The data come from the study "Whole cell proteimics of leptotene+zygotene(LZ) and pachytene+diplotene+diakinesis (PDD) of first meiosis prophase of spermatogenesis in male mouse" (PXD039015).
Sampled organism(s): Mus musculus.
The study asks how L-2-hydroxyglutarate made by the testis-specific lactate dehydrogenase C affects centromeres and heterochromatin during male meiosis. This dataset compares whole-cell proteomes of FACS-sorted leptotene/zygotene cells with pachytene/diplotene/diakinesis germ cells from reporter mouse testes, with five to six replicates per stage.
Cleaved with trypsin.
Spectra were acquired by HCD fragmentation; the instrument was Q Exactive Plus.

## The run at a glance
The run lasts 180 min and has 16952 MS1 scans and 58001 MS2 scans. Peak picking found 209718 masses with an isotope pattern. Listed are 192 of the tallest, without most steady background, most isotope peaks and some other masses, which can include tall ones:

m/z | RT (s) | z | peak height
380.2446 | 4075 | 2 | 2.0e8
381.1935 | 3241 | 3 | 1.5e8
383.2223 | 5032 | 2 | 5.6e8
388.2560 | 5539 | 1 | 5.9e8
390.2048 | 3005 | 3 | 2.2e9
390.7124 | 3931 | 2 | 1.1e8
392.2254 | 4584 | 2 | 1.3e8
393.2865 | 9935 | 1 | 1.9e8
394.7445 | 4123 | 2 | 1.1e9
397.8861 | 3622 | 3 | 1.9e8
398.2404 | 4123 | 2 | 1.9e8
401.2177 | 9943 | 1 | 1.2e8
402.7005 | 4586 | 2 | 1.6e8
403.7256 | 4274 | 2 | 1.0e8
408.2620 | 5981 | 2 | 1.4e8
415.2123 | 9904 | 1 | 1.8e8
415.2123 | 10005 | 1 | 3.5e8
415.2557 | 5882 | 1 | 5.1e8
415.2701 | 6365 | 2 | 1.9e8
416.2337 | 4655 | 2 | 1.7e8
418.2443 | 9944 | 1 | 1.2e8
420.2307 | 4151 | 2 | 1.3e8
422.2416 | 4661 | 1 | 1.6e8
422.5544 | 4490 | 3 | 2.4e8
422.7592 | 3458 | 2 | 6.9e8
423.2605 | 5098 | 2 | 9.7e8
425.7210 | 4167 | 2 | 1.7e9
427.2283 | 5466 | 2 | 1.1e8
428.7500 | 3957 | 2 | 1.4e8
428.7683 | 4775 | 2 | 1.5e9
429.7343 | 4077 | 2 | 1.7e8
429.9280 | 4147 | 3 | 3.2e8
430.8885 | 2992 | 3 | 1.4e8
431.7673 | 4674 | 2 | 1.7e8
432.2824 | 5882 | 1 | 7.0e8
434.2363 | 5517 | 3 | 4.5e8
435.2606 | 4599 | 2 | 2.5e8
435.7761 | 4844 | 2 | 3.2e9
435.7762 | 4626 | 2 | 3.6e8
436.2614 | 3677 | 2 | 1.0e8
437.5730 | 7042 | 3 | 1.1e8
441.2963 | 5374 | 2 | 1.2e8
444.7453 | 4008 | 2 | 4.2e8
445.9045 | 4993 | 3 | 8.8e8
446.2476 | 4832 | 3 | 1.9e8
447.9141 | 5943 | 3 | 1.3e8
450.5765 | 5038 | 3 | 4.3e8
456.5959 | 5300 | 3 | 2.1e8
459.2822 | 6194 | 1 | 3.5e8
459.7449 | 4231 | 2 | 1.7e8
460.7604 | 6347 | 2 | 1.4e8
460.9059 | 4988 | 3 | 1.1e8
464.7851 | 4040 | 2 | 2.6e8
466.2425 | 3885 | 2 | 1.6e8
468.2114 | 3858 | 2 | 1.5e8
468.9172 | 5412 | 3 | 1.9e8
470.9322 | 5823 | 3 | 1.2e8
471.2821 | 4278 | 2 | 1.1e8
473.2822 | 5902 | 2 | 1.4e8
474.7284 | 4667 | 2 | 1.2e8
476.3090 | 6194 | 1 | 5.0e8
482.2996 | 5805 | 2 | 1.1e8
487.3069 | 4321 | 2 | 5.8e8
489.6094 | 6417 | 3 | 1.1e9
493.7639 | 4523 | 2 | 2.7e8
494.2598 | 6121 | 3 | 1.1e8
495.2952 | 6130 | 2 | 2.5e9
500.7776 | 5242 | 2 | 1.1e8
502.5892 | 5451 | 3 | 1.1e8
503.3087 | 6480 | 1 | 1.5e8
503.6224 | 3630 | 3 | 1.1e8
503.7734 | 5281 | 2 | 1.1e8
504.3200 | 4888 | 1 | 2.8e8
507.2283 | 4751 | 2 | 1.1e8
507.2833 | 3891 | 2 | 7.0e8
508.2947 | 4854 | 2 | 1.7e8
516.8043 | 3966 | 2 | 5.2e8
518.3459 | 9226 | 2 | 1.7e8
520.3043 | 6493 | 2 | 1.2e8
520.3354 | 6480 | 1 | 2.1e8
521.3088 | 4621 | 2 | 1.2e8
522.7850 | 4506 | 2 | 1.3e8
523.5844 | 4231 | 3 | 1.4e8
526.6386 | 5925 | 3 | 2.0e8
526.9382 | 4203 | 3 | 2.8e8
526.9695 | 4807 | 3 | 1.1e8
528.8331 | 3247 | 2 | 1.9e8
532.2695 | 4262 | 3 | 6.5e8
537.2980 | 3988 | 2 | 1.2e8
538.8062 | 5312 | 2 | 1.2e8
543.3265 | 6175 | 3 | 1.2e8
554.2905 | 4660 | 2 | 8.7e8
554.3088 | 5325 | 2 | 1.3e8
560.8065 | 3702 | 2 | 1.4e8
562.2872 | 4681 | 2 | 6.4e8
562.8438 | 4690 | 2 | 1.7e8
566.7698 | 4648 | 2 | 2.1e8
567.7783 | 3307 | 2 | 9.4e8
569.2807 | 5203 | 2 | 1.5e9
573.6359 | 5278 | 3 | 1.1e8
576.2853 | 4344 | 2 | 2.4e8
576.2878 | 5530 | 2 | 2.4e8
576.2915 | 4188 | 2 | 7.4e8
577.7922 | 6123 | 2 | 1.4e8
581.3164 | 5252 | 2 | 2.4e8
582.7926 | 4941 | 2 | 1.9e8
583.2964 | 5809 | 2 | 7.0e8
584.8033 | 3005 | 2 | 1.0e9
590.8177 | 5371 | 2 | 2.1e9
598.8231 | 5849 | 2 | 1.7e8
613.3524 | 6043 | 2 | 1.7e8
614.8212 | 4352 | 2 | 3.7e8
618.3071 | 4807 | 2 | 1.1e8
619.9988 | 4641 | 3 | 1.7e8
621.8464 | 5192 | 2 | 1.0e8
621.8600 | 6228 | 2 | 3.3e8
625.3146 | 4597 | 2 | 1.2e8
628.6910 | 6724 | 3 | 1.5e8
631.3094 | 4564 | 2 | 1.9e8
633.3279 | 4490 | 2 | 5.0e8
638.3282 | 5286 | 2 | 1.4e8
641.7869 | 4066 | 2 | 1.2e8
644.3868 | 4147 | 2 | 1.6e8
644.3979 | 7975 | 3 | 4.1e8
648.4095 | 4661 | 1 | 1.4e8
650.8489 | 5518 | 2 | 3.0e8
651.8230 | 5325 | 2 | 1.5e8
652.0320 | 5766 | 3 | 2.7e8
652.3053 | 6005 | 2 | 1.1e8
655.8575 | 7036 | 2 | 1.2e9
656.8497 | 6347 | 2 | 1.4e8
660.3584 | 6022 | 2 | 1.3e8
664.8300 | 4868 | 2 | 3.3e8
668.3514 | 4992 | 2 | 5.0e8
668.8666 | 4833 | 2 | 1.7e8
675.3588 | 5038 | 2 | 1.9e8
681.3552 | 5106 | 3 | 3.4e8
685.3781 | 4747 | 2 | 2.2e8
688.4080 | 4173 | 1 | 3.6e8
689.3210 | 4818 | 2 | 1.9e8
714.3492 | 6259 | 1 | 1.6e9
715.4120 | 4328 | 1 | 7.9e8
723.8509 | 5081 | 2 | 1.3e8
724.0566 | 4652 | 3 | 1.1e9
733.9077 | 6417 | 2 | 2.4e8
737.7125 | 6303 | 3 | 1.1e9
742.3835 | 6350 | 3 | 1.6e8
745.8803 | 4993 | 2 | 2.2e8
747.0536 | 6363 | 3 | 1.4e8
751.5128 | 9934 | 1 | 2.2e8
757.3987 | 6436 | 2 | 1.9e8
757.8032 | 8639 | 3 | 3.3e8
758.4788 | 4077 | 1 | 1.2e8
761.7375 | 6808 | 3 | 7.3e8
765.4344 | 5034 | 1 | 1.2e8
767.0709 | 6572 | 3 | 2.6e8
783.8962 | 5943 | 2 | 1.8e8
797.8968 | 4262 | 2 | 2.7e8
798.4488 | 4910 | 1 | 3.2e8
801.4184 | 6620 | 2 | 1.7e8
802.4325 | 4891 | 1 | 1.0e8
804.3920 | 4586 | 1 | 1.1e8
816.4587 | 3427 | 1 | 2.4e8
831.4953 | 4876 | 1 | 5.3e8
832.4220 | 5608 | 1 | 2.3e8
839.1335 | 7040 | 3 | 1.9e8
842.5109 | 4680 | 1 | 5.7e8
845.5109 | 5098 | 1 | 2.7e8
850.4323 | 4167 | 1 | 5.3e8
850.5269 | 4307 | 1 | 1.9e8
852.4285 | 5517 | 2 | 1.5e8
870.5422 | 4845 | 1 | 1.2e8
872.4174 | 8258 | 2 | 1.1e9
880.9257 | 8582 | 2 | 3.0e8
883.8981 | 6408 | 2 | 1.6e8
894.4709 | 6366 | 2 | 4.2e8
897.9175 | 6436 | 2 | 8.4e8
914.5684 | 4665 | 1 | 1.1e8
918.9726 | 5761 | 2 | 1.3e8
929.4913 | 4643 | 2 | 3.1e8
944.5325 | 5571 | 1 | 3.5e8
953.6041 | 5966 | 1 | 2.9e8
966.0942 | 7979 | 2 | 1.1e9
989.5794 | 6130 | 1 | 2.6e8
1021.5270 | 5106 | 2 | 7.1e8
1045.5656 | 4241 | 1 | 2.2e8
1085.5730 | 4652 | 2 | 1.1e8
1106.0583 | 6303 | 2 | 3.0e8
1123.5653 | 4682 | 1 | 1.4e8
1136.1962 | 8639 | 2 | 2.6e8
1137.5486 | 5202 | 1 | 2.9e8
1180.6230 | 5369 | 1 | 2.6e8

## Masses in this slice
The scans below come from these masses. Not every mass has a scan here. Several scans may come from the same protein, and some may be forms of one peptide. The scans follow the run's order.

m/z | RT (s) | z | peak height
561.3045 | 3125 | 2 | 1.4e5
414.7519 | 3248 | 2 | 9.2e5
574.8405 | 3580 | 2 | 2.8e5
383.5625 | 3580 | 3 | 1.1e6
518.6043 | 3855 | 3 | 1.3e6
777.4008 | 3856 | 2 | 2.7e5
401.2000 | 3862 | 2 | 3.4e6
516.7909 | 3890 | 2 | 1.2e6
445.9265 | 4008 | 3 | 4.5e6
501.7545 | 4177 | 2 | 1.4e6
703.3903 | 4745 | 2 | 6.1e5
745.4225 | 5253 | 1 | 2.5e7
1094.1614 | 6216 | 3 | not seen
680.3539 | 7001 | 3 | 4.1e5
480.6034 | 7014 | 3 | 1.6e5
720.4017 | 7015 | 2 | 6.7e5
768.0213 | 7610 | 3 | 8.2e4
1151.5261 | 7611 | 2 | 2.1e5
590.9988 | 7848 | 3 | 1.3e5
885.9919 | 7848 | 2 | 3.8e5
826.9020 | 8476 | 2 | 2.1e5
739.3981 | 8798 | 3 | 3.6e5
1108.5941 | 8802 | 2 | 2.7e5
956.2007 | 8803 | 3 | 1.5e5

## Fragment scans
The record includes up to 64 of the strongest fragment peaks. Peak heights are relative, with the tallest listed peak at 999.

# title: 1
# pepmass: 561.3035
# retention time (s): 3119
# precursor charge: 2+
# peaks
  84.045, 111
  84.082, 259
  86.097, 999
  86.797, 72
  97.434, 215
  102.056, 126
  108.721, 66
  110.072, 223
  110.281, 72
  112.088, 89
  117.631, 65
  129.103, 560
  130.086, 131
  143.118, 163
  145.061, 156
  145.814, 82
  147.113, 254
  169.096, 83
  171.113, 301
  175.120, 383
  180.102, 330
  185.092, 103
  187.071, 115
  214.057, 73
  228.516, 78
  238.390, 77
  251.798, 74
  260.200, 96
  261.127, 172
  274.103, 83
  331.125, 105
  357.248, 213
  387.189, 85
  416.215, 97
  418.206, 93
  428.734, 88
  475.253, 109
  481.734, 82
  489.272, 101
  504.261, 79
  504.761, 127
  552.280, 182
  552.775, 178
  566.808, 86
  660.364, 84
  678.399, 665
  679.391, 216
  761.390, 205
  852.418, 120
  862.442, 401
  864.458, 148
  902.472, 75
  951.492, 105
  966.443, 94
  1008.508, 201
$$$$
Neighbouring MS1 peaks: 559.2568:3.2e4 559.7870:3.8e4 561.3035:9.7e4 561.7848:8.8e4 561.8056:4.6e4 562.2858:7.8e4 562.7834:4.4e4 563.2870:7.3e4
Annotated peaks: y1 +K (147.113), y2 +I (260.200), y3 +P (357.248), y6 +PSH (678.399), y8 +GE (864.458), y9 +S (951.492), y10 +G (1008.508), y10 2+ (504.761), b2 +LG (171.113), y1-H2O (129.103), y1-NH3 (130.086), a2 (143.118), SGE internal (274.103), GSGE internal (331.125), Imm-E-H2O (84.045), Imm-K-NH3 (84.082), Imm-L/I (86.097), Imm-E (102.056), Imm-H (110.072)
Candidates, best first:
- LGSGEPSHPIK: 0.99
From: Arginyl-tRNA--protein transferase 1 (Ate1, Q9Z2A5)

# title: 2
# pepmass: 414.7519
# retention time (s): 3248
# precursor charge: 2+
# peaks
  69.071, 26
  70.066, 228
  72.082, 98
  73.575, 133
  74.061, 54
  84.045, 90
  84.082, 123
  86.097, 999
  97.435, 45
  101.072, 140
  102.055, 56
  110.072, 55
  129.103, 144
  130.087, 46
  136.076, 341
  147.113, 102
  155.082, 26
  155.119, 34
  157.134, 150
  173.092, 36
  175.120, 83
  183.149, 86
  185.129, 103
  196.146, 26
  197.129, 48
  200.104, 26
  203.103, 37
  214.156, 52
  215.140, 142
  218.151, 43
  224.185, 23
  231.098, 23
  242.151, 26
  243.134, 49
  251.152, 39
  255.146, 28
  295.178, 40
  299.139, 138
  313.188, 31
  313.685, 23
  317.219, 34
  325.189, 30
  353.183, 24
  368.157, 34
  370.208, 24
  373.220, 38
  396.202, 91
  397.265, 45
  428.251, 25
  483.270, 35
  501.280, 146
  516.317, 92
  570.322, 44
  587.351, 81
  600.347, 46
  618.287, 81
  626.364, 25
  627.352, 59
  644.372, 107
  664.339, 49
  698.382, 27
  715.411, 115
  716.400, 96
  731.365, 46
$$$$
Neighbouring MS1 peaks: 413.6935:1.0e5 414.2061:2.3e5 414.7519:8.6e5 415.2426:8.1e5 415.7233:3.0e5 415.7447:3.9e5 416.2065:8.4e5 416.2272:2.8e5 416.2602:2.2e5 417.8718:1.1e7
Annotated peaks: y1 +K (147.113), y2 +A (218.151), y5 +QQL (587.351), y6 +Q (715.411), b2 +IQ (242.151), b3 +Q (370.208), y1-H2O (129.103), y1-NH3 (130.087), y5-NH3 (570.322), y6-NH3 (698.382), b3-NH3 (353.183), a2 (214.156), Imm-Q-NH3 (84.045), Imm-K-NH3 (84.082), Imm-L/I (86.097), Imm-Q (101.072)
Candidates, best first:
- IQQQLAK: 0.80
From: Coiled-coil domain-containing protein 112 (Ccdc112, A0AUP1), if the peptide is right
Probably mixed in: IAQAQGLK (2+), giving b2 (185.129), b3 (313.188), y3 (317.219), y5 (516.317), y6 (644.372)

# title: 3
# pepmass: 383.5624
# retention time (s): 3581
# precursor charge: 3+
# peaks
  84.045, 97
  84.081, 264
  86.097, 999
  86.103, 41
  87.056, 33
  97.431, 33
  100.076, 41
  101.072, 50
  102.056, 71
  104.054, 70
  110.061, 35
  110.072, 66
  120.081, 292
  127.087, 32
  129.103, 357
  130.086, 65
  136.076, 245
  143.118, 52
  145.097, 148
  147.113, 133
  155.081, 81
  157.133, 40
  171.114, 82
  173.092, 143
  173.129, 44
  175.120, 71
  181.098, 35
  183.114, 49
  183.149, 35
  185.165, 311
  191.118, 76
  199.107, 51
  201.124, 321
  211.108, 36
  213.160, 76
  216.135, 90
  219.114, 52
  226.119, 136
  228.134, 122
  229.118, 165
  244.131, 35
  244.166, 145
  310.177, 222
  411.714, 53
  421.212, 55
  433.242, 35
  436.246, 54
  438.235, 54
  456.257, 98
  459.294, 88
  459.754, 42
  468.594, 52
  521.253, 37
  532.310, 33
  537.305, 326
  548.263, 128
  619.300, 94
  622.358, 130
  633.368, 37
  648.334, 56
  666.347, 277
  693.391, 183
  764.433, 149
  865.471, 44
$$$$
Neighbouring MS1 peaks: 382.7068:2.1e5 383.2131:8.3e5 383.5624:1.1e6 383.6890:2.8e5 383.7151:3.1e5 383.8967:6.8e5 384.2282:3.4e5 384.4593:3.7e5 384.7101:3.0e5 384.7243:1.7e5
Annotated peaks: y1 +K (147.113), y2 +P (244.166), y4 +SK (459.294), y5 +Y (622.358), y6 +A (693.391), y7 +A (764.433), y8 +T (865.471), y8 2+ (433.242), b2 +IV (213.160), y1-H2O (129.103), y1-NH3 (130.086), y9-H2O 2+ (459.754), a2 (185.165), ATA-H2O internal (226.119), ATA internal (244.131), Imm-K-NH3 (84.081), Imm-L/I (86.097), Imm-Y (136.076)
Candidates, best first:
- IVATAAYSKPK: 0.99
From: Mitogen-activated protein kinase kinase kinase 7 (Map3k7, Q923A8)

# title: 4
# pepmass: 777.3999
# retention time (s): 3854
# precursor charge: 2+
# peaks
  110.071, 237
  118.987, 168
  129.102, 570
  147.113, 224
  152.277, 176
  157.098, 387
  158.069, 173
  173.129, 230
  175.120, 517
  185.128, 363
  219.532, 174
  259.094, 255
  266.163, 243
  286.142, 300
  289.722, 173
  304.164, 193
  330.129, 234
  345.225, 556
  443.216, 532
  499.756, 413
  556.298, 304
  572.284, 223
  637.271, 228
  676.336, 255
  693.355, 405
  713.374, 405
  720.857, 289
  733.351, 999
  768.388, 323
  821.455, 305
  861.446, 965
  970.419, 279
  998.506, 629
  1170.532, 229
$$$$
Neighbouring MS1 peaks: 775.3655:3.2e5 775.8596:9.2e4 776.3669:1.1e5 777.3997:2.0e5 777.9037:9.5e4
Annotated peaks: y1 +R (175.120), y3 +VA (345.225), y7 (733.351), y8 +K (861.446), y9 +H (998.506), y9 2+ (499.756), y13 2+ (720.857), b2 +LA (185.128), b4 +EE (443.216), b5 +L (556.298), b6 +H (693.355), b7 +K (821.455), EE internal (259.094), HK internal (266.163), DVA internal (286.142), AEE internal (330.129), Imm-H (110.071)
Candidates, best first:
- LAEELHKGESDVAR: 0.99
From: MMS19 nucleotide excision repair protein homolog (Mms19, Q9D071)

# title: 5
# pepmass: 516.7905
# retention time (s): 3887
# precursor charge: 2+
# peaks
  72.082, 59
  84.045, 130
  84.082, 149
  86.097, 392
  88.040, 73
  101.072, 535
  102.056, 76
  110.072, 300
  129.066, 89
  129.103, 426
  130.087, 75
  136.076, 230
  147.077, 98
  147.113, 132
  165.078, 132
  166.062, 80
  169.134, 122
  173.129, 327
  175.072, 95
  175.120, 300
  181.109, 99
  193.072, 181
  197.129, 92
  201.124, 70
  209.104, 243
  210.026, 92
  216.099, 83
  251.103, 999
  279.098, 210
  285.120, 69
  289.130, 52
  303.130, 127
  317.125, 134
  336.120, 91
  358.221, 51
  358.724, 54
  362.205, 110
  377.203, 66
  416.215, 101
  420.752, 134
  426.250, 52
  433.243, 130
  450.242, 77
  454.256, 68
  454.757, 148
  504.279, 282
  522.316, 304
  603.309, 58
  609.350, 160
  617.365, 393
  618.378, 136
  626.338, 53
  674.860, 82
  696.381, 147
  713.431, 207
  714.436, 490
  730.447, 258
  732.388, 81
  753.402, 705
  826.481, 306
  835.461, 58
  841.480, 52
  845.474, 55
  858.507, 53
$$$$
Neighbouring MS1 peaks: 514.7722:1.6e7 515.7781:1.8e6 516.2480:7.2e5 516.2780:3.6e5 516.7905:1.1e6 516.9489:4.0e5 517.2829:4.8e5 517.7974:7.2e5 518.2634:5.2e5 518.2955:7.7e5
Annotated peaks: y1 +K (147.113), y3 +SQ (362.205), y4 +A (433.243), y5 +A (504.279), y6 +L (617.365), y7 +L (730.447), y8 +Q (858.507), b2 +SS (175.072), b3 +Q (303.130), b4 +L (416.215), y1-H2O (129.103), y1-NH3 (130.087), y8-NH3 (841.480), y8-H2O 2+ (420.752), b3-H2O (285.120), a2 (147.077), Imm-Q-NH3 (84.045), Imm-K-NH3 (84.082), Imm-L/I (86.097), Imm-Q (101.072)
Candidates, best first:
- SSQLLAASQK: 0.99
From: Isoform 2 of Chromodomain Y-like protein (Cdyl, Q9WTK2-2) (or a close relative)

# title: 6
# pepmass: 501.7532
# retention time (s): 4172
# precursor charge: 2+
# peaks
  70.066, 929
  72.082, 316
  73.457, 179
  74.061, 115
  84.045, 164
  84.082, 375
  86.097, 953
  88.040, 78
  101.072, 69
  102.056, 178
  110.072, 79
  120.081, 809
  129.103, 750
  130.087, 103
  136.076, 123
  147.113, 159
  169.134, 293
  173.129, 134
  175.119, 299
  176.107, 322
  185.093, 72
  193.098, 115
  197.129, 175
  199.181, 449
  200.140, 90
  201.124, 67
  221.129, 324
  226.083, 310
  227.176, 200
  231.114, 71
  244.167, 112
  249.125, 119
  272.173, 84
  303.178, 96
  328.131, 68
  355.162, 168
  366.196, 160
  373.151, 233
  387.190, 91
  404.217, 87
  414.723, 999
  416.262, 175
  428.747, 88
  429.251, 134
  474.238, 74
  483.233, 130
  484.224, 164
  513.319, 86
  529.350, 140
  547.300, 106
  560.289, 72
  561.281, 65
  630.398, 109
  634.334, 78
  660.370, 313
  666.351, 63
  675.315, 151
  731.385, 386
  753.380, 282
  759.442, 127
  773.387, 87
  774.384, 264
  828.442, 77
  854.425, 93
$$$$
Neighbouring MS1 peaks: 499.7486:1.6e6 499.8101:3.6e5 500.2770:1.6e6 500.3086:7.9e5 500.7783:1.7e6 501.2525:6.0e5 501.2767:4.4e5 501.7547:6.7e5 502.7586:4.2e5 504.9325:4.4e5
Annotated peaks: y1 +R (175.119), y4 +PQF (547.300), y5 +S (634.334), y6 +P (731.385), y6 2+ (366.196), y7 +P (828.442), y7 2+ (414.723), Imm-P (70.066), Imm-Q-NH3 (84.045), Imm-Q (101.072), Imm-F (120.081)
Candidates, best first:
- SSPPSPQFR: 0.90
From: Arginyl-tRNA--protein transferase 1 (Ate1, Q9Z2A5)

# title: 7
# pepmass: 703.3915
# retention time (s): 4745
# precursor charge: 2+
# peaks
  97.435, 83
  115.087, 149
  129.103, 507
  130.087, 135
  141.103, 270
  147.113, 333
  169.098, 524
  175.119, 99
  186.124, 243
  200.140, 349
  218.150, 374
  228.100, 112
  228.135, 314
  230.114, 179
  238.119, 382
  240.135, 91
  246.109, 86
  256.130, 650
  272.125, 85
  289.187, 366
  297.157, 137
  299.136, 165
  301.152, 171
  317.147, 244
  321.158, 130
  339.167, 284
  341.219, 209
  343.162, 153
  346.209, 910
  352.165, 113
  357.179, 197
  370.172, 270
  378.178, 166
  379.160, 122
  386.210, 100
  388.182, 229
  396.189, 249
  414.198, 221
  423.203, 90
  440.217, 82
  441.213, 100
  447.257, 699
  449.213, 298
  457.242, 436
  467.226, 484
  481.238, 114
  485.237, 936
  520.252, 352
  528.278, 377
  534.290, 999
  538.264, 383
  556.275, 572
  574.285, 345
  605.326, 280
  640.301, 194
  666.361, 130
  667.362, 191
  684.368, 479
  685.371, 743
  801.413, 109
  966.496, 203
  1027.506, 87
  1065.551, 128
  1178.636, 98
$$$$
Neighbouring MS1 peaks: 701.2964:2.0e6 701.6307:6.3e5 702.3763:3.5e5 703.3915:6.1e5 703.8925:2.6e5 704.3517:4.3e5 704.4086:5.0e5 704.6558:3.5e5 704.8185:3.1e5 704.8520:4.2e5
Annotated peaks: y1 +K (147.113), y9 (966.496), b2 +NL (228.135), b3 +L (341.219), y1-H2O (129.103), y1-NH3 (130.087), a2 (200.140)
Candidates, best first:
- NLLVTSGKDTMVK: 0.90
From: WD repeat-containing protein 3 (Wdr3, Q8BHB4)

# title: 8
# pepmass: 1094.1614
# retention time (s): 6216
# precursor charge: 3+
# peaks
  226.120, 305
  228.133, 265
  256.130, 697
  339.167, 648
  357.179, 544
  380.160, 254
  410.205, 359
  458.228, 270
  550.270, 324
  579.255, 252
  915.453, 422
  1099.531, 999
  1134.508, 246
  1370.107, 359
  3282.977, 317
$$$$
Annotated peaks: y8 (915.453), y8 2+ (458.228), y10 +PS (1099.531), y10 2+ (550.270), b3 +[Acetyl]-AAA (256.130), b4 +T (357.179), b4-H2O (339.167), b5-H2O (410.205), a3 (228.133), PQ internal (226.120)
Candidates, best first:
- [Acetyl]-AAATADPGAGNPQAGDSSGGDSGGGLPSPGEQELSR: 0.60
From: Ran-binding protein 10 (Ranbp10, Q6VN19), if the peptide is right

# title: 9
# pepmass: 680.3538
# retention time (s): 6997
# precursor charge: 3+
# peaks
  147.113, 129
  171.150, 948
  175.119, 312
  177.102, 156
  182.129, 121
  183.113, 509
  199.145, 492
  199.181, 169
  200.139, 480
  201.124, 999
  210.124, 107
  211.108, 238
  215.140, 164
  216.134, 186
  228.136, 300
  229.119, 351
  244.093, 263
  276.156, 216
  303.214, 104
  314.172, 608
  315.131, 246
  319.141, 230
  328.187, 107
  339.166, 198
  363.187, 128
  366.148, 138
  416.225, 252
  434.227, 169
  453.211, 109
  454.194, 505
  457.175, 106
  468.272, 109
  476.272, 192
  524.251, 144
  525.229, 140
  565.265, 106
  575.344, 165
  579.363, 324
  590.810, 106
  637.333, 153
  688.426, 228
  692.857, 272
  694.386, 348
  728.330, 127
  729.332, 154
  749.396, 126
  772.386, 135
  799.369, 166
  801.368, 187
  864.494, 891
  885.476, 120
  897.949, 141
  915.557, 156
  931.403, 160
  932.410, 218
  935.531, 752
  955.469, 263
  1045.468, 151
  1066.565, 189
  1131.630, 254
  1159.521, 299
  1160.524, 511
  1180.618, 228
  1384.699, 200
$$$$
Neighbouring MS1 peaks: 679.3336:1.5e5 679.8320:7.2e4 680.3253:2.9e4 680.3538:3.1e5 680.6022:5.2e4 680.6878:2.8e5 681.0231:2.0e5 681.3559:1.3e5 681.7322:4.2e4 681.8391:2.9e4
Annotated peaks: y1 +R (175.119), y2 +K (303.214), y4 +YL (579.363), y5 +D (694.386), y7 +GL (864.494), y8 +A (935.531), y8 2+ (468.272), y9 +M (1066.565), y10 +N (1180.618), y10 2+ (590.810), y12 +GF (1384.699), y12 2+ (692.857), y13 2+ +I (749.396), b2 +QV (228.136), y16-NH3 2+ (897.949), b2-H2O (210.124), b2-NH3 (211.108), b3-NH3 (339.166), b4-H2O (453.211), b4-NH3 (454.194), b5-H2O (524.251), b5-NH3 (525.229), b6-H2O (637.333), b9-H2O (955.469), a2 (200.139), LD-CO internal (201.124), LD internal (229.119), QD internal (244.093), QDA internal (315.131), GFN internal (319.141)
Candidates, best first:
- QVQDAIGFNMAGLDYLKR: 0.99
From: WD repeat-containing protein 3 (Wdr3, Q8BHB4)
Probably mixed in: VVDLMAYMASKE (2+), giving b2 (199.145), y2 (276.156), b3 (314.172), y3 (363.187), y4 (434.227), y5 (565.265), y6 (728.330), y7 (799.369)

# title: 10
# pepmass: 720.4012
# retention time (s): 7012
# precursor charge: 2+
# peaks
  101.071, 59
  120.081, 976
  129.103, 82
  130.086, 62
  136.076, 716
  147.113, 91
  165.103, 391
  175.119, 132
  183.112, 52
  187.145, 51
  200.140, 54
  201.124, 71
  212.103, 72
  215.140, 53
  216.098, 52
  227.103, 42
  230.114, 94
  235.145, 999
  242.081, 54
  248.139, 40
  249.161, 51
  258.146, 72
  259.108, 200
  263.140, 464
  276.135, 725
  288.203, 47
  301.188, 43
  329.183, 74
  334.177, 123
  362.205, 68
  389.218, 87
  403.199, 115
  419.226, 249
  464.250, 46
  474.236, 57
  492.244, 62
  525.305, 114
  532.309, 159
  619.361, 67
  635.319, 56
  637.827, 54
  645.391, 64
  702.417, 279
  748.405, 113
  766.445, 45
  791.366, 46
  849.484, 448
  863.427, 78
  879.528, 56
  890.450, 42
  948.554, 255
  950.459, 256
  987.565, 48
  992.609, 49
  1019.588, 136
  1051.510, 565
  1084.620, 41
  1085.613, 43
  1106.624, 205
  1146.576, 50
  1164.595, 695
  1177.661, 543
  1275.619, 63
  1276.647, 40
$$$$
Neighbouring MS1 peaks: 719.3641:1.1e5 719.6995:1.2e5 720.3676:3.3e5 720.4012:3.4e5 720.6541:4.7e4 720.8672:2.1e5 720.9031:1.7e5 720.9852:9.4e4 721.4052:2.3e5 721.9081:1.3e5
Annotated peaks: y1 +K (147.113), y3 +SQ (362.205), y4 +G (419.226), y5 +I (532.309), y6 +L (645.391), y7 +G (702.417), y8 +F (849.484), y9 +V (948.554), y10 +A (1019.588), y11 +S (1106.624), y12 +A (1177.661), b2 +YV (263.140), b3 +A (334.177), b5 +SA (492.244), y1-H2O (129.103), y1-NH3 (130.086), y2-NH3 (258.146), b4-H2O (403.199), b5-H2O (474.236), a2 (235.145), a5 (464.250), ASA-H2O internal (212.103), SQ internal (216.098), ASA internal (230.114), VASA internal (329.183), Imm-Q (101.071), Imm-F (120.081), Imm-Y (136.076)
Candidates, best first:
- YVASAVFGLIGSQK: 0.99
From: WD repeat-containing protein 3 (Wdr3, Q8BHB4)

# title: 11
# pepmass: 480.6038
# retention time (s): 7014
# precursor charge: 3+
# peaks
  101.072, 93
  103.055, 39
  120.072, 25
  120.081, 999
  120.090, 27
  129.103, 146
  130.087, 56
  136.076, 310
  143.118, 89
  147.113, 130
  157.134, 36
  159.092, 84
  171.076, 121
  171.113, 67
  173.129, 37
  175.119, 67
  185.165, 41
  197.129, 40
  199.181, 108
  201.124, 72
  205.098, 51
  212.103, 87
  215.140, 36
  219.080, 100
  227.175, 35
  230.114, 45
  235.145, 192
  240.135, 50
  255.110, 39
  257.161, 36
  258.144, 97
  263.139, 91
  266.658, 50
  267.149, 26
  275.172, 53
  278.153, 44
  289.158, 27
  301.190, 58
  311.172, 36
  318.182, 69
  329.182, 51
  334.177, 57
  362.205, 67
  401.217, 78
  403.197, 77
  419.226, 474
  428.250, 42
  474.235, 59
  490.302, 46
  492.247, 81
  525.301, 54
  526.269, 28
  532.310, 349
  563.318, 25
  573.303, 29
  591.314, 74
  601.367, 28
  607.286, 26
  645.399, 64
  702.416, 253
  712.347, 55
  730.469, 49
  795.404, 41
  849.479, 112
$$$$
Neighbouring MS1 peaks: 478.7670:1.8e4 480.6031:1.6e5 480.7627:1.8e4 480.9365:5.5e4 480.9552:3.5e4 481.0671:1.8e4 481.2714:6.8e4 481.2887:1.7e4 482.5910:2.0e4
The same neutral mass as scan 10, in a different charge state and at about the same time. Shared peaks include that scan's b5, y1, y3, y4, y5, y6, y7 and y8.
Annotated peaks: y1 +K (147.113), y2 +Q (275.172), y3 +S (362.205), y4 +G (419.226), y5 +I (532.310), y5 2+ (266.658), y6 +L (645.399), y7 +G (702.416), y8 +F (849.479), b2 +YV (263.139), b3 +A (334.177), b5 +SA (492.247), b6 +V (591.314), b8 +FG (795.404), y1-H2O (129.103), y1-NH3 (130.087), y2-H2O (257.161), y2-NH3 (258.144), y4-H2O (401.217), b4-H2O (403.197), b5-H2O (474.235), b6-H2O (573.303), a2 (235.145), a6 (563.318), VA-CO internal (143.118), VA internal (171.113), LI-CO internal (199.181), FG internal (205.098), ASA-H2O internal (212.103), LI internal (227.175), ASA internal (230.114), AVF internal (318.182), VASA internal (329.182), Imm-Q (101.072), Imm-F (120.081), Imm-Y (136.076)
Candidates, best first:
- YVASAVFGLIGSQK: 0.99
From: WD repeat-containing protein 3 (Wdr3, Q8BHB4)

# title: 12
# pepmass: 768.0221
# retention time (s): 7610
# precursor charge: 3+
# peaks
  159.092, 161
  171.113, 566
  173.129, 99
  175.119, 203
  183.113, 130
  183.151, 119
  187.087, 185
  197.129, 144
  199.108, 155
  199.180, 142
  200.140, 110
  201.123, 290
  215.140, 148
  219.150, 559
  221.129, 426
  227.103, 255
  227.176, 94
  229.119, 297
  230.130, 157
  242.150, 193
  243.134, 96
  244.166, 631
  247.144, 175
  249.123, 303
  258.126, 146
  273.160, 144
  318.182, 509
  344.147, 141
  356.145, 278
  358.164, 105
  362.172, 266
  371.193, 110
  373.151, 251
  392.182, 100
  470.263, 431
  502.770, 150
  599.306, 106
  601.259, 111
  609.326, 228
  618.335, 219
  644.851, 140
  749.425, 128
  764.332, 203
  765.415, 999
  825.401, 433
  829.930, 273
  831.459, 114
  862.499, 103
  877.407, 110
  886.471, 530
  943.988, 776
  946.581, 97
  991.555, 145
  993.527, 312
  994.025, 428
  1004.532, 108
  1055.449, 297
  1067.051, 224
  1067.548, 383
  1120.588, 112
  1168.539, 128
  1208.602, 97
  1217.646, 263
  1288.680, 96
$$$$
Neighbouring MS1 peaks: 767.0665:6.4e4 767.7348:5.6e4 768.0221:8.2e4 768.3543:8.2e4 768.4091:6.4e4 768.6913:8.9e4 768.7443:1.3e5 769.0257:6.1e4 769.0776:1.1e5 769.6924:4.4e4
Annotated peaks: y2 +PK (244.166), y4 +PE (470.263), y5 +E (599.306), y7 +PE (825.401), y9 +DD (1055.449), y10 +I (1168.539), b2 +AW (258.126), b3 +D (373.151), b5 +ID (601.259), b6 +Y (764.332), b7 +L (877.407), a2 (230.130), DID internal (344.147), PEE internal (356.145), EID internal (358.164), LQE internal (371.193), IDY internal (392.182), Imm-W (159.092)
Candidates, best first:
- AWDIDYLQEIDDPEEPEPK: 0.99
From: WD repeat-containing protein 3 (Wdr3, Q8BHB4)

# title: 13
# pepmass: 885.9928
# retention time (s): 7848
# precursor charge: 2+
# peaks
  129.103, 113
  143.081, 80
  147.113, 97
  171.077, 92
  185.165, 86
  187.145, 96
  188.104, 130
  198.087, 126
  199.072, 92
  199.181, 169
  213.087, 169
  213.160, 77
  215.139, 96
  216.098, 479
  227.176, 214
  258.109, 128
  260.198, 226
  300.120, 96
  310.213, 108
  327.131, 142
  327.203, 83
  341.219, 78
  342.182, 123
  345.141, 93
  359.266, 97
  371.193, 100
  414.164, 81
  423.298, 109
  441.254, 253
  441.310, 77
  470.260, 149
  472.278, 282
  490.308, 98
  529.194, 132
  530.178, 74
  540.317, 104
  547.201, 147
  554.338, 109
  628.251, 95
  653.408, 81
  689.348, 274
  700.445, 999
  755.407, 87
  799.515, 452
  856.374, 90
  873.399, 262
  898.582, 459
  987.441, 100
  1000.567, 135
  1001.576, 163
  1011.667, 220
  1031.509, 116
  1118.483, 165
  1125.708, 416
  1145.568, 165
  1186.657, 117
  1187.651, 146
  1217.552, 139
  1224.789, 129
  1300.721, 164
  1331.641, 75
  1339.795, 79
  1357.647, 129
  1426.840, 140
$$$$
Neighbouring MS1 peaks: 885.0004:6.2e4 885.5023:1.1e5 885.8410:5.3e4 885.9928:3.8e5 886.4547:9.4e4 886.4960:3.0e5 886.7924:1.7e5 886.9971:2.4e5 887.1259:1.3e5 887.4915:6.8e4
Annotated peaks: y1 +K (147.113), y2 +I (260.198), y3 +V (359.266), y4 +M (490.308), y6 +PL (700.445), y7 +V (799.515), y8 +V (898.582), y9 +L (1011.667), y10 +N (1125.708), y11 +V (1224.789), y12 +D (1339.795), y13 +S (1426.840), b2 +NT (216.098), b3 +E (345.141), b5 +SD (547.201), b8 +VNL (873.399), y1-H2O (129.103), b2-H2O (198.087), b2-NH3 (199.072), b3-H2O (327.131), b4-H2O (414.164), b5-H2O (529.194), b5-NH3 (530.178), b8-NH3 (856.374), a2 (188.104), LV-CO internal (185.165), LV internal (213.160), VPL internal (310.213), VNL internal (327.203), VPLM internal (441.254), PLMVI internal (554.338)
Candidates, best first:
- NTESDVNLVVPLMVIK: 0.99
From: Cap-specific mRNA (nucleoside-2'-O-)-methyltransferase 1 (Cmtr1, Q9DBC3)

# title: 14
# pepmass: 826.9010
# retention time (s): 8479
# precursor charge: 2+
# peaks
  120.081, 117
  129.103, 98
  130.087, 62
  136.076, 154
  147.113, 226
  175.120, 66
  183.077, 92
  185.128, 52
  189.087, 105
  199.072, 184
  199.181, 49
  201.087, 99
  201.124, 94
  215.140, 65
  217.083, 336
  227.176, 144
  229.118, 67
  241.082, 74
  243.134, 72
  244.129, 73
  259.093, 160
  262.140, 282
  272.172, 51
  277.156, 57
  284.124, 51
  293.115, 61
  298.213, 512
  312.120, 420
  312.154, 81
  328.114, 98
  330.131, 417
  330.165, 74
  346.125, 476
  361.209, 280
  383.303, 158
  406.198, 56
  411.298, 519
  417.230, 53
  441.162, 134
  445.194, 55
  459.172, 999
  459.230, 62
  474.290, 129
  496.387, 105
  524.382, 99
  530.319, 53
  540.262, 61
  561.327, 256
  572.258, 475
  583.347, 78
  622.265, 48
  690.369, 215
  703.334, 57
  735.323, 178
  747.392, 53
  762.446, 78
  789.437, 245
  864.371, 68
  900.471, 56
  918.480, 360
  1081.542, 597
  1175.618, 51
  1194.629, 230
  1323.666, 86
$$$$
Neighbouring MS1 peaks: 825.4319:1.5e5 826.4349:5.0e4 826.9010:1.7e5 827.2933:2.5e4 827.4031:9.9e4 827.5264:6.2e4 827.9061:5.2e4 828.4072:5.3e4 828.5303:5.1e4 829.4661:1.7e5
Annotated peaks: y1 +K (147.113), y2 +D (262.140), y3 +V (361.209), y4 +I (474.290), y5 +S (561.327), y6 +E (690.369), y7 +V (789.437), y8 +E (918.480), y9 +Y (1081.542), y10 +L (1194.629), y11 +E (1323.666), b2 +[Acetyl]-AS (201.087), b3 +E (330.131), b4 +E (459.172), b5 +L (572.258), b6 +Y (735.323), b7 +E (864.371), y1-H2O (129.103), y1-NH3 (130.087), y2-H2O (244.129), y8-H2O (900.471), b2-H2O (183.077), b3-H2O (312.120), b4-H2O (441.162), SE-CO internal (189.087), SE-H2O internal (199.072), SI internal (201.124), EL-CO internal (215.140), SE internal (217.083), EV internal (229.118), EE-H2O internal (241.082), EL internal (243.134), EE internal (259.093), LY internal (277.156), YE internal (293.115), ESI-H2O internal (312.154), SEE-H2O internal (328.114), ESI internal (330.165), SEE internal (346.125), ELY internal (406.198), EVES internal (445.194), Imm-Y (136.076)
Candidates, best first:
- [Acetyl]-ASEELYEVESIVDK: 0.99
From: Isoform 2 of Chromodomain Y-like protein (Cdyl, Q9WTK2-2)

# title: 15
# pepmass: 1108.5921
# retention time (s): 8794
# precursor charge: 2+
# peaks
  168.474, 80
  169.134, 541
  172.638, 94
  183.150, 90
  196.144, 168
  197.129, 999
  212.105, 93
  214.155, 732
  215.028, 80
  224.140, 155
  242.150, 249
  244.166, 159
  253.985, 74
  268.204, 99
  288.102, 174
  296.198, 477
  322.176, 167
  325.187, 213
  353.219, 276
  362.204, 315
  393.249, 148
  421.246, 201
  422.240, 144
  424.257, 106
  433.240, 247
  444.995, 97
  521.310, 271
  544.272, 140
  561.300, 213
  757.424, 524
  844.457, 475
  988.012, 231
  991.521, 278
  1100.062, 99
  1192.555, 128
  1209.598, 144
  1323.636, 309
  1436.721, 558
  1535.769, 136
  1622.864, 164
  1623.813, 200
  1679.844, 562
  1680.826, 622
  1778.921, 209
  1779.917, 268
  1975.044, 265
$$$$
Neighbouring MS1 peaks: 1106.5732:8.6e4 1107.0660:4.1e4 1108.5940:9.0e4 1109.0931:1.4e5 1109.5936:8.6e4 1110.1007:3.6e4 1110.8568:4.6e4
Annotated peaks: y3 +SQK (362.204), y4 +A (433.240), y5 +Q (561.300), y7 +PV (757.424), y8 +S (844.457), y9 +F (991.521), y10 +W[Dioxidation] (1209.598), y11 +N (1323.636), y12 +L (1436.721), y13 +V (1535.769), y15 +GS (1679.844), y16 +V (1778.921), y18 +PV (1975.044), y18 2+ (988.012), b2 +QI (242.150), y5-NH3 (544.272), y10-NH3 (1192.555), b2-H2O (224.140), b3-NH3 (322.176), b4-NH3 (421.246), a2 (214.155), p-NH3 2+ (1100.062), PV-CO internal (169.134), PV internal (197.129), PVV internal (296.198), PVQ internal (325.187), PVVG internal (353.219), y16 isotope (1779.917)
Candidates, best first:
- QIPVVGSVLNW[Dioxidation]FSPVQASQK: 0.90
From: Pyridoxal-dependent decarboxylase domain-containing protein 1 (Pdxdc1, Q99K01)

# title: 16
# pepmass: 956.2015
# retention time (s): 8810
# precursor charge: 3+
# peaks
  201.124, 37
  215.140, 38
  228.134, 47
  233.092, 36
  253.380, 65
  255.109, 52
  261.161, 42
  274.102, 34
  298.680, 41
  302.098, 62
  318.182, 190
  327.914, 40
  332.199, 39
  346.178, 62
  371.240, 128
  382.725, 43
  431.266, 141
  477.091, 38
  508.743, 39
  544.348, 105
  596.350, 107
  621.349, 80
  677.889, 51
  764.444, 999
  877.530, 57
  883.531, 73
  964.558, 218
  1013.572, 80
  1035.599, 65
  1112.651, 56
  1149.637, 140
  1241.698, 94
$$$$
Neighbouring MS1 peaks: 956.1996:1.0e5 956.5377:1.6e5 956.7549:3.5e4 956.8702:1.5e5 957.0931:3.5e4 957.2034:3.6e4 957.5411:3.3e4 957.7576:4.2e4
Annotated peaks: y3 +PVR (371.240), y5 +PQ (596.350), y5 2+ (298.680), y7 +PA (764.444), y7 2+ (382.725), y8 +L (877.530), y9 +S (964.558), y10 +A (1035.599), y11 +N (1149.637), b3 +AVF (318.182), b4 +L (431.266), b5 +L (544.348), b9 (1013.572), b10 +V (1112.651), b11 +E (1241.698), SL internal (201.124), NL internal (228.134), FL internal (261.161)
Candidates, best first:
- AVFLLQNNLVELYSLNASLPAPQPVR: 0.99
From: WD repeat-containing protein 3 (Wdr3, Q8BHB4)

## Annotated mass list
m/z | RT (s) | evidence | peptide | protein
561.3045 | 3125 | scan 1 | LGSGEPSHPIK | Ate1
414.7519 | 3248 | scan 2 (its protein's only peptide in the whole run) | IQQQLAK (uncertain) | Ccdc112, if the peptide is right (rests on one peptide)
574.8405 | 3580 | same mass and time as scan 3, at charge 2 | IVATAAYSKPK | Map3k7
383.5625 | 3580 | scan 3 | IVATAAYSKPK | Map3k7
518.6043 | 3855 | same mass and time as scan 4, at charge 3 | LAEELHKGESDVAR | Mms19
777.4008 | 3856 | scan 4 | LAEELHKGESDVAR | Mms19
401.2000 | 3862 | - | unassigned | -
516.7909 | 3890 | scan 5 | SSQLLAASQK | Cdyl (or a close relative)
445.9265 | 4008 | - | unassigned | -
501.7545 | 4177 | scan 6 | SSPPSPQFR | Ate1
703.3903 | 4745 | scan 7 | NLLVTSGKDTMVK | Wdr3
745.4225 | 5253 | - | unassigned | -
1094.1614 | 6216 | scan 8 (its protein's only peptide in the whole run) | [Acetyl]-AAATADPGAGNPQAGDSSGGDSGGGLPSPGEQELSR (uncertain) | Ranbp10, if the peptide is right (rests on one peptide)
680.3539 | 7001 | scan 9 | QVQDAIGFNMAGLDYLKR | Wdr3
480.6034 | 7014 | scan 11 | YVASAVFGLIGSQK | Wdr3
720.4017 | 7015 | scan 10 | YVASAVFGLIGSQK | Wdr3
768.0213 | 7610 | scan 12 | AWDIDYLQEIDDPEEPEPK | Wdr3
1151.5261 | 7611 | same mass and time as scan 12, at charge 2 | AWDIDYLQEIDDPEEPEPK | Wdr3
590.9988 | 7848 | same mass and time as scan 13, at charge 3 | NTESDVNLVVPLMVIK | Cmtr1
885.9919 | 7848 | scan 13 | NTESDVNLVVPLMVIK | Cmtr1
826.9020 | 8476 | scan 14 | [Acetyl]-ASEELYEVESIVDK | Cdyl
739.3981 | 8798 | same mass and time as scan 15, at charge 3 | QIPVVGSVLNW[Dioxidation]FSPVQASQK | Pdxdc1
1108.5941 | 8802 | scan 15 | QIPVVGSVLNW[Dioxidation]FSPVQASQK | Pdxdc1
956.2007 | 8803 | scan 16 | AVFLLQNNLVELYSLNASLPAPQPVR | Wdr3

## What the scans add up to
- Scans 1 and 6: 2 peptides of Arginyl-tRNA--protein transferase 1 (Ate1, Q9Z2A5). These scans cover residues 179-189 and 275-283 of its 516 residues.
- Scans 5 and 14: 2 peptides of Isoform 2 of Chromodomain Y-like protein (Cdyl, Q9WTK2-2). These scans cover residues 2-15 and 109-118 of its 544 residues. 1 of the peptides could also come from a close relative.
- Scans 7, 9, 10, 11, 12 and 16: 5 peptides of WD repeat-containing protein 3 (Wdr3, Q8BHB4). These scans cover residues 10-23, 162-174, 217-235, 379-404 and 889-906 of its 942 residues.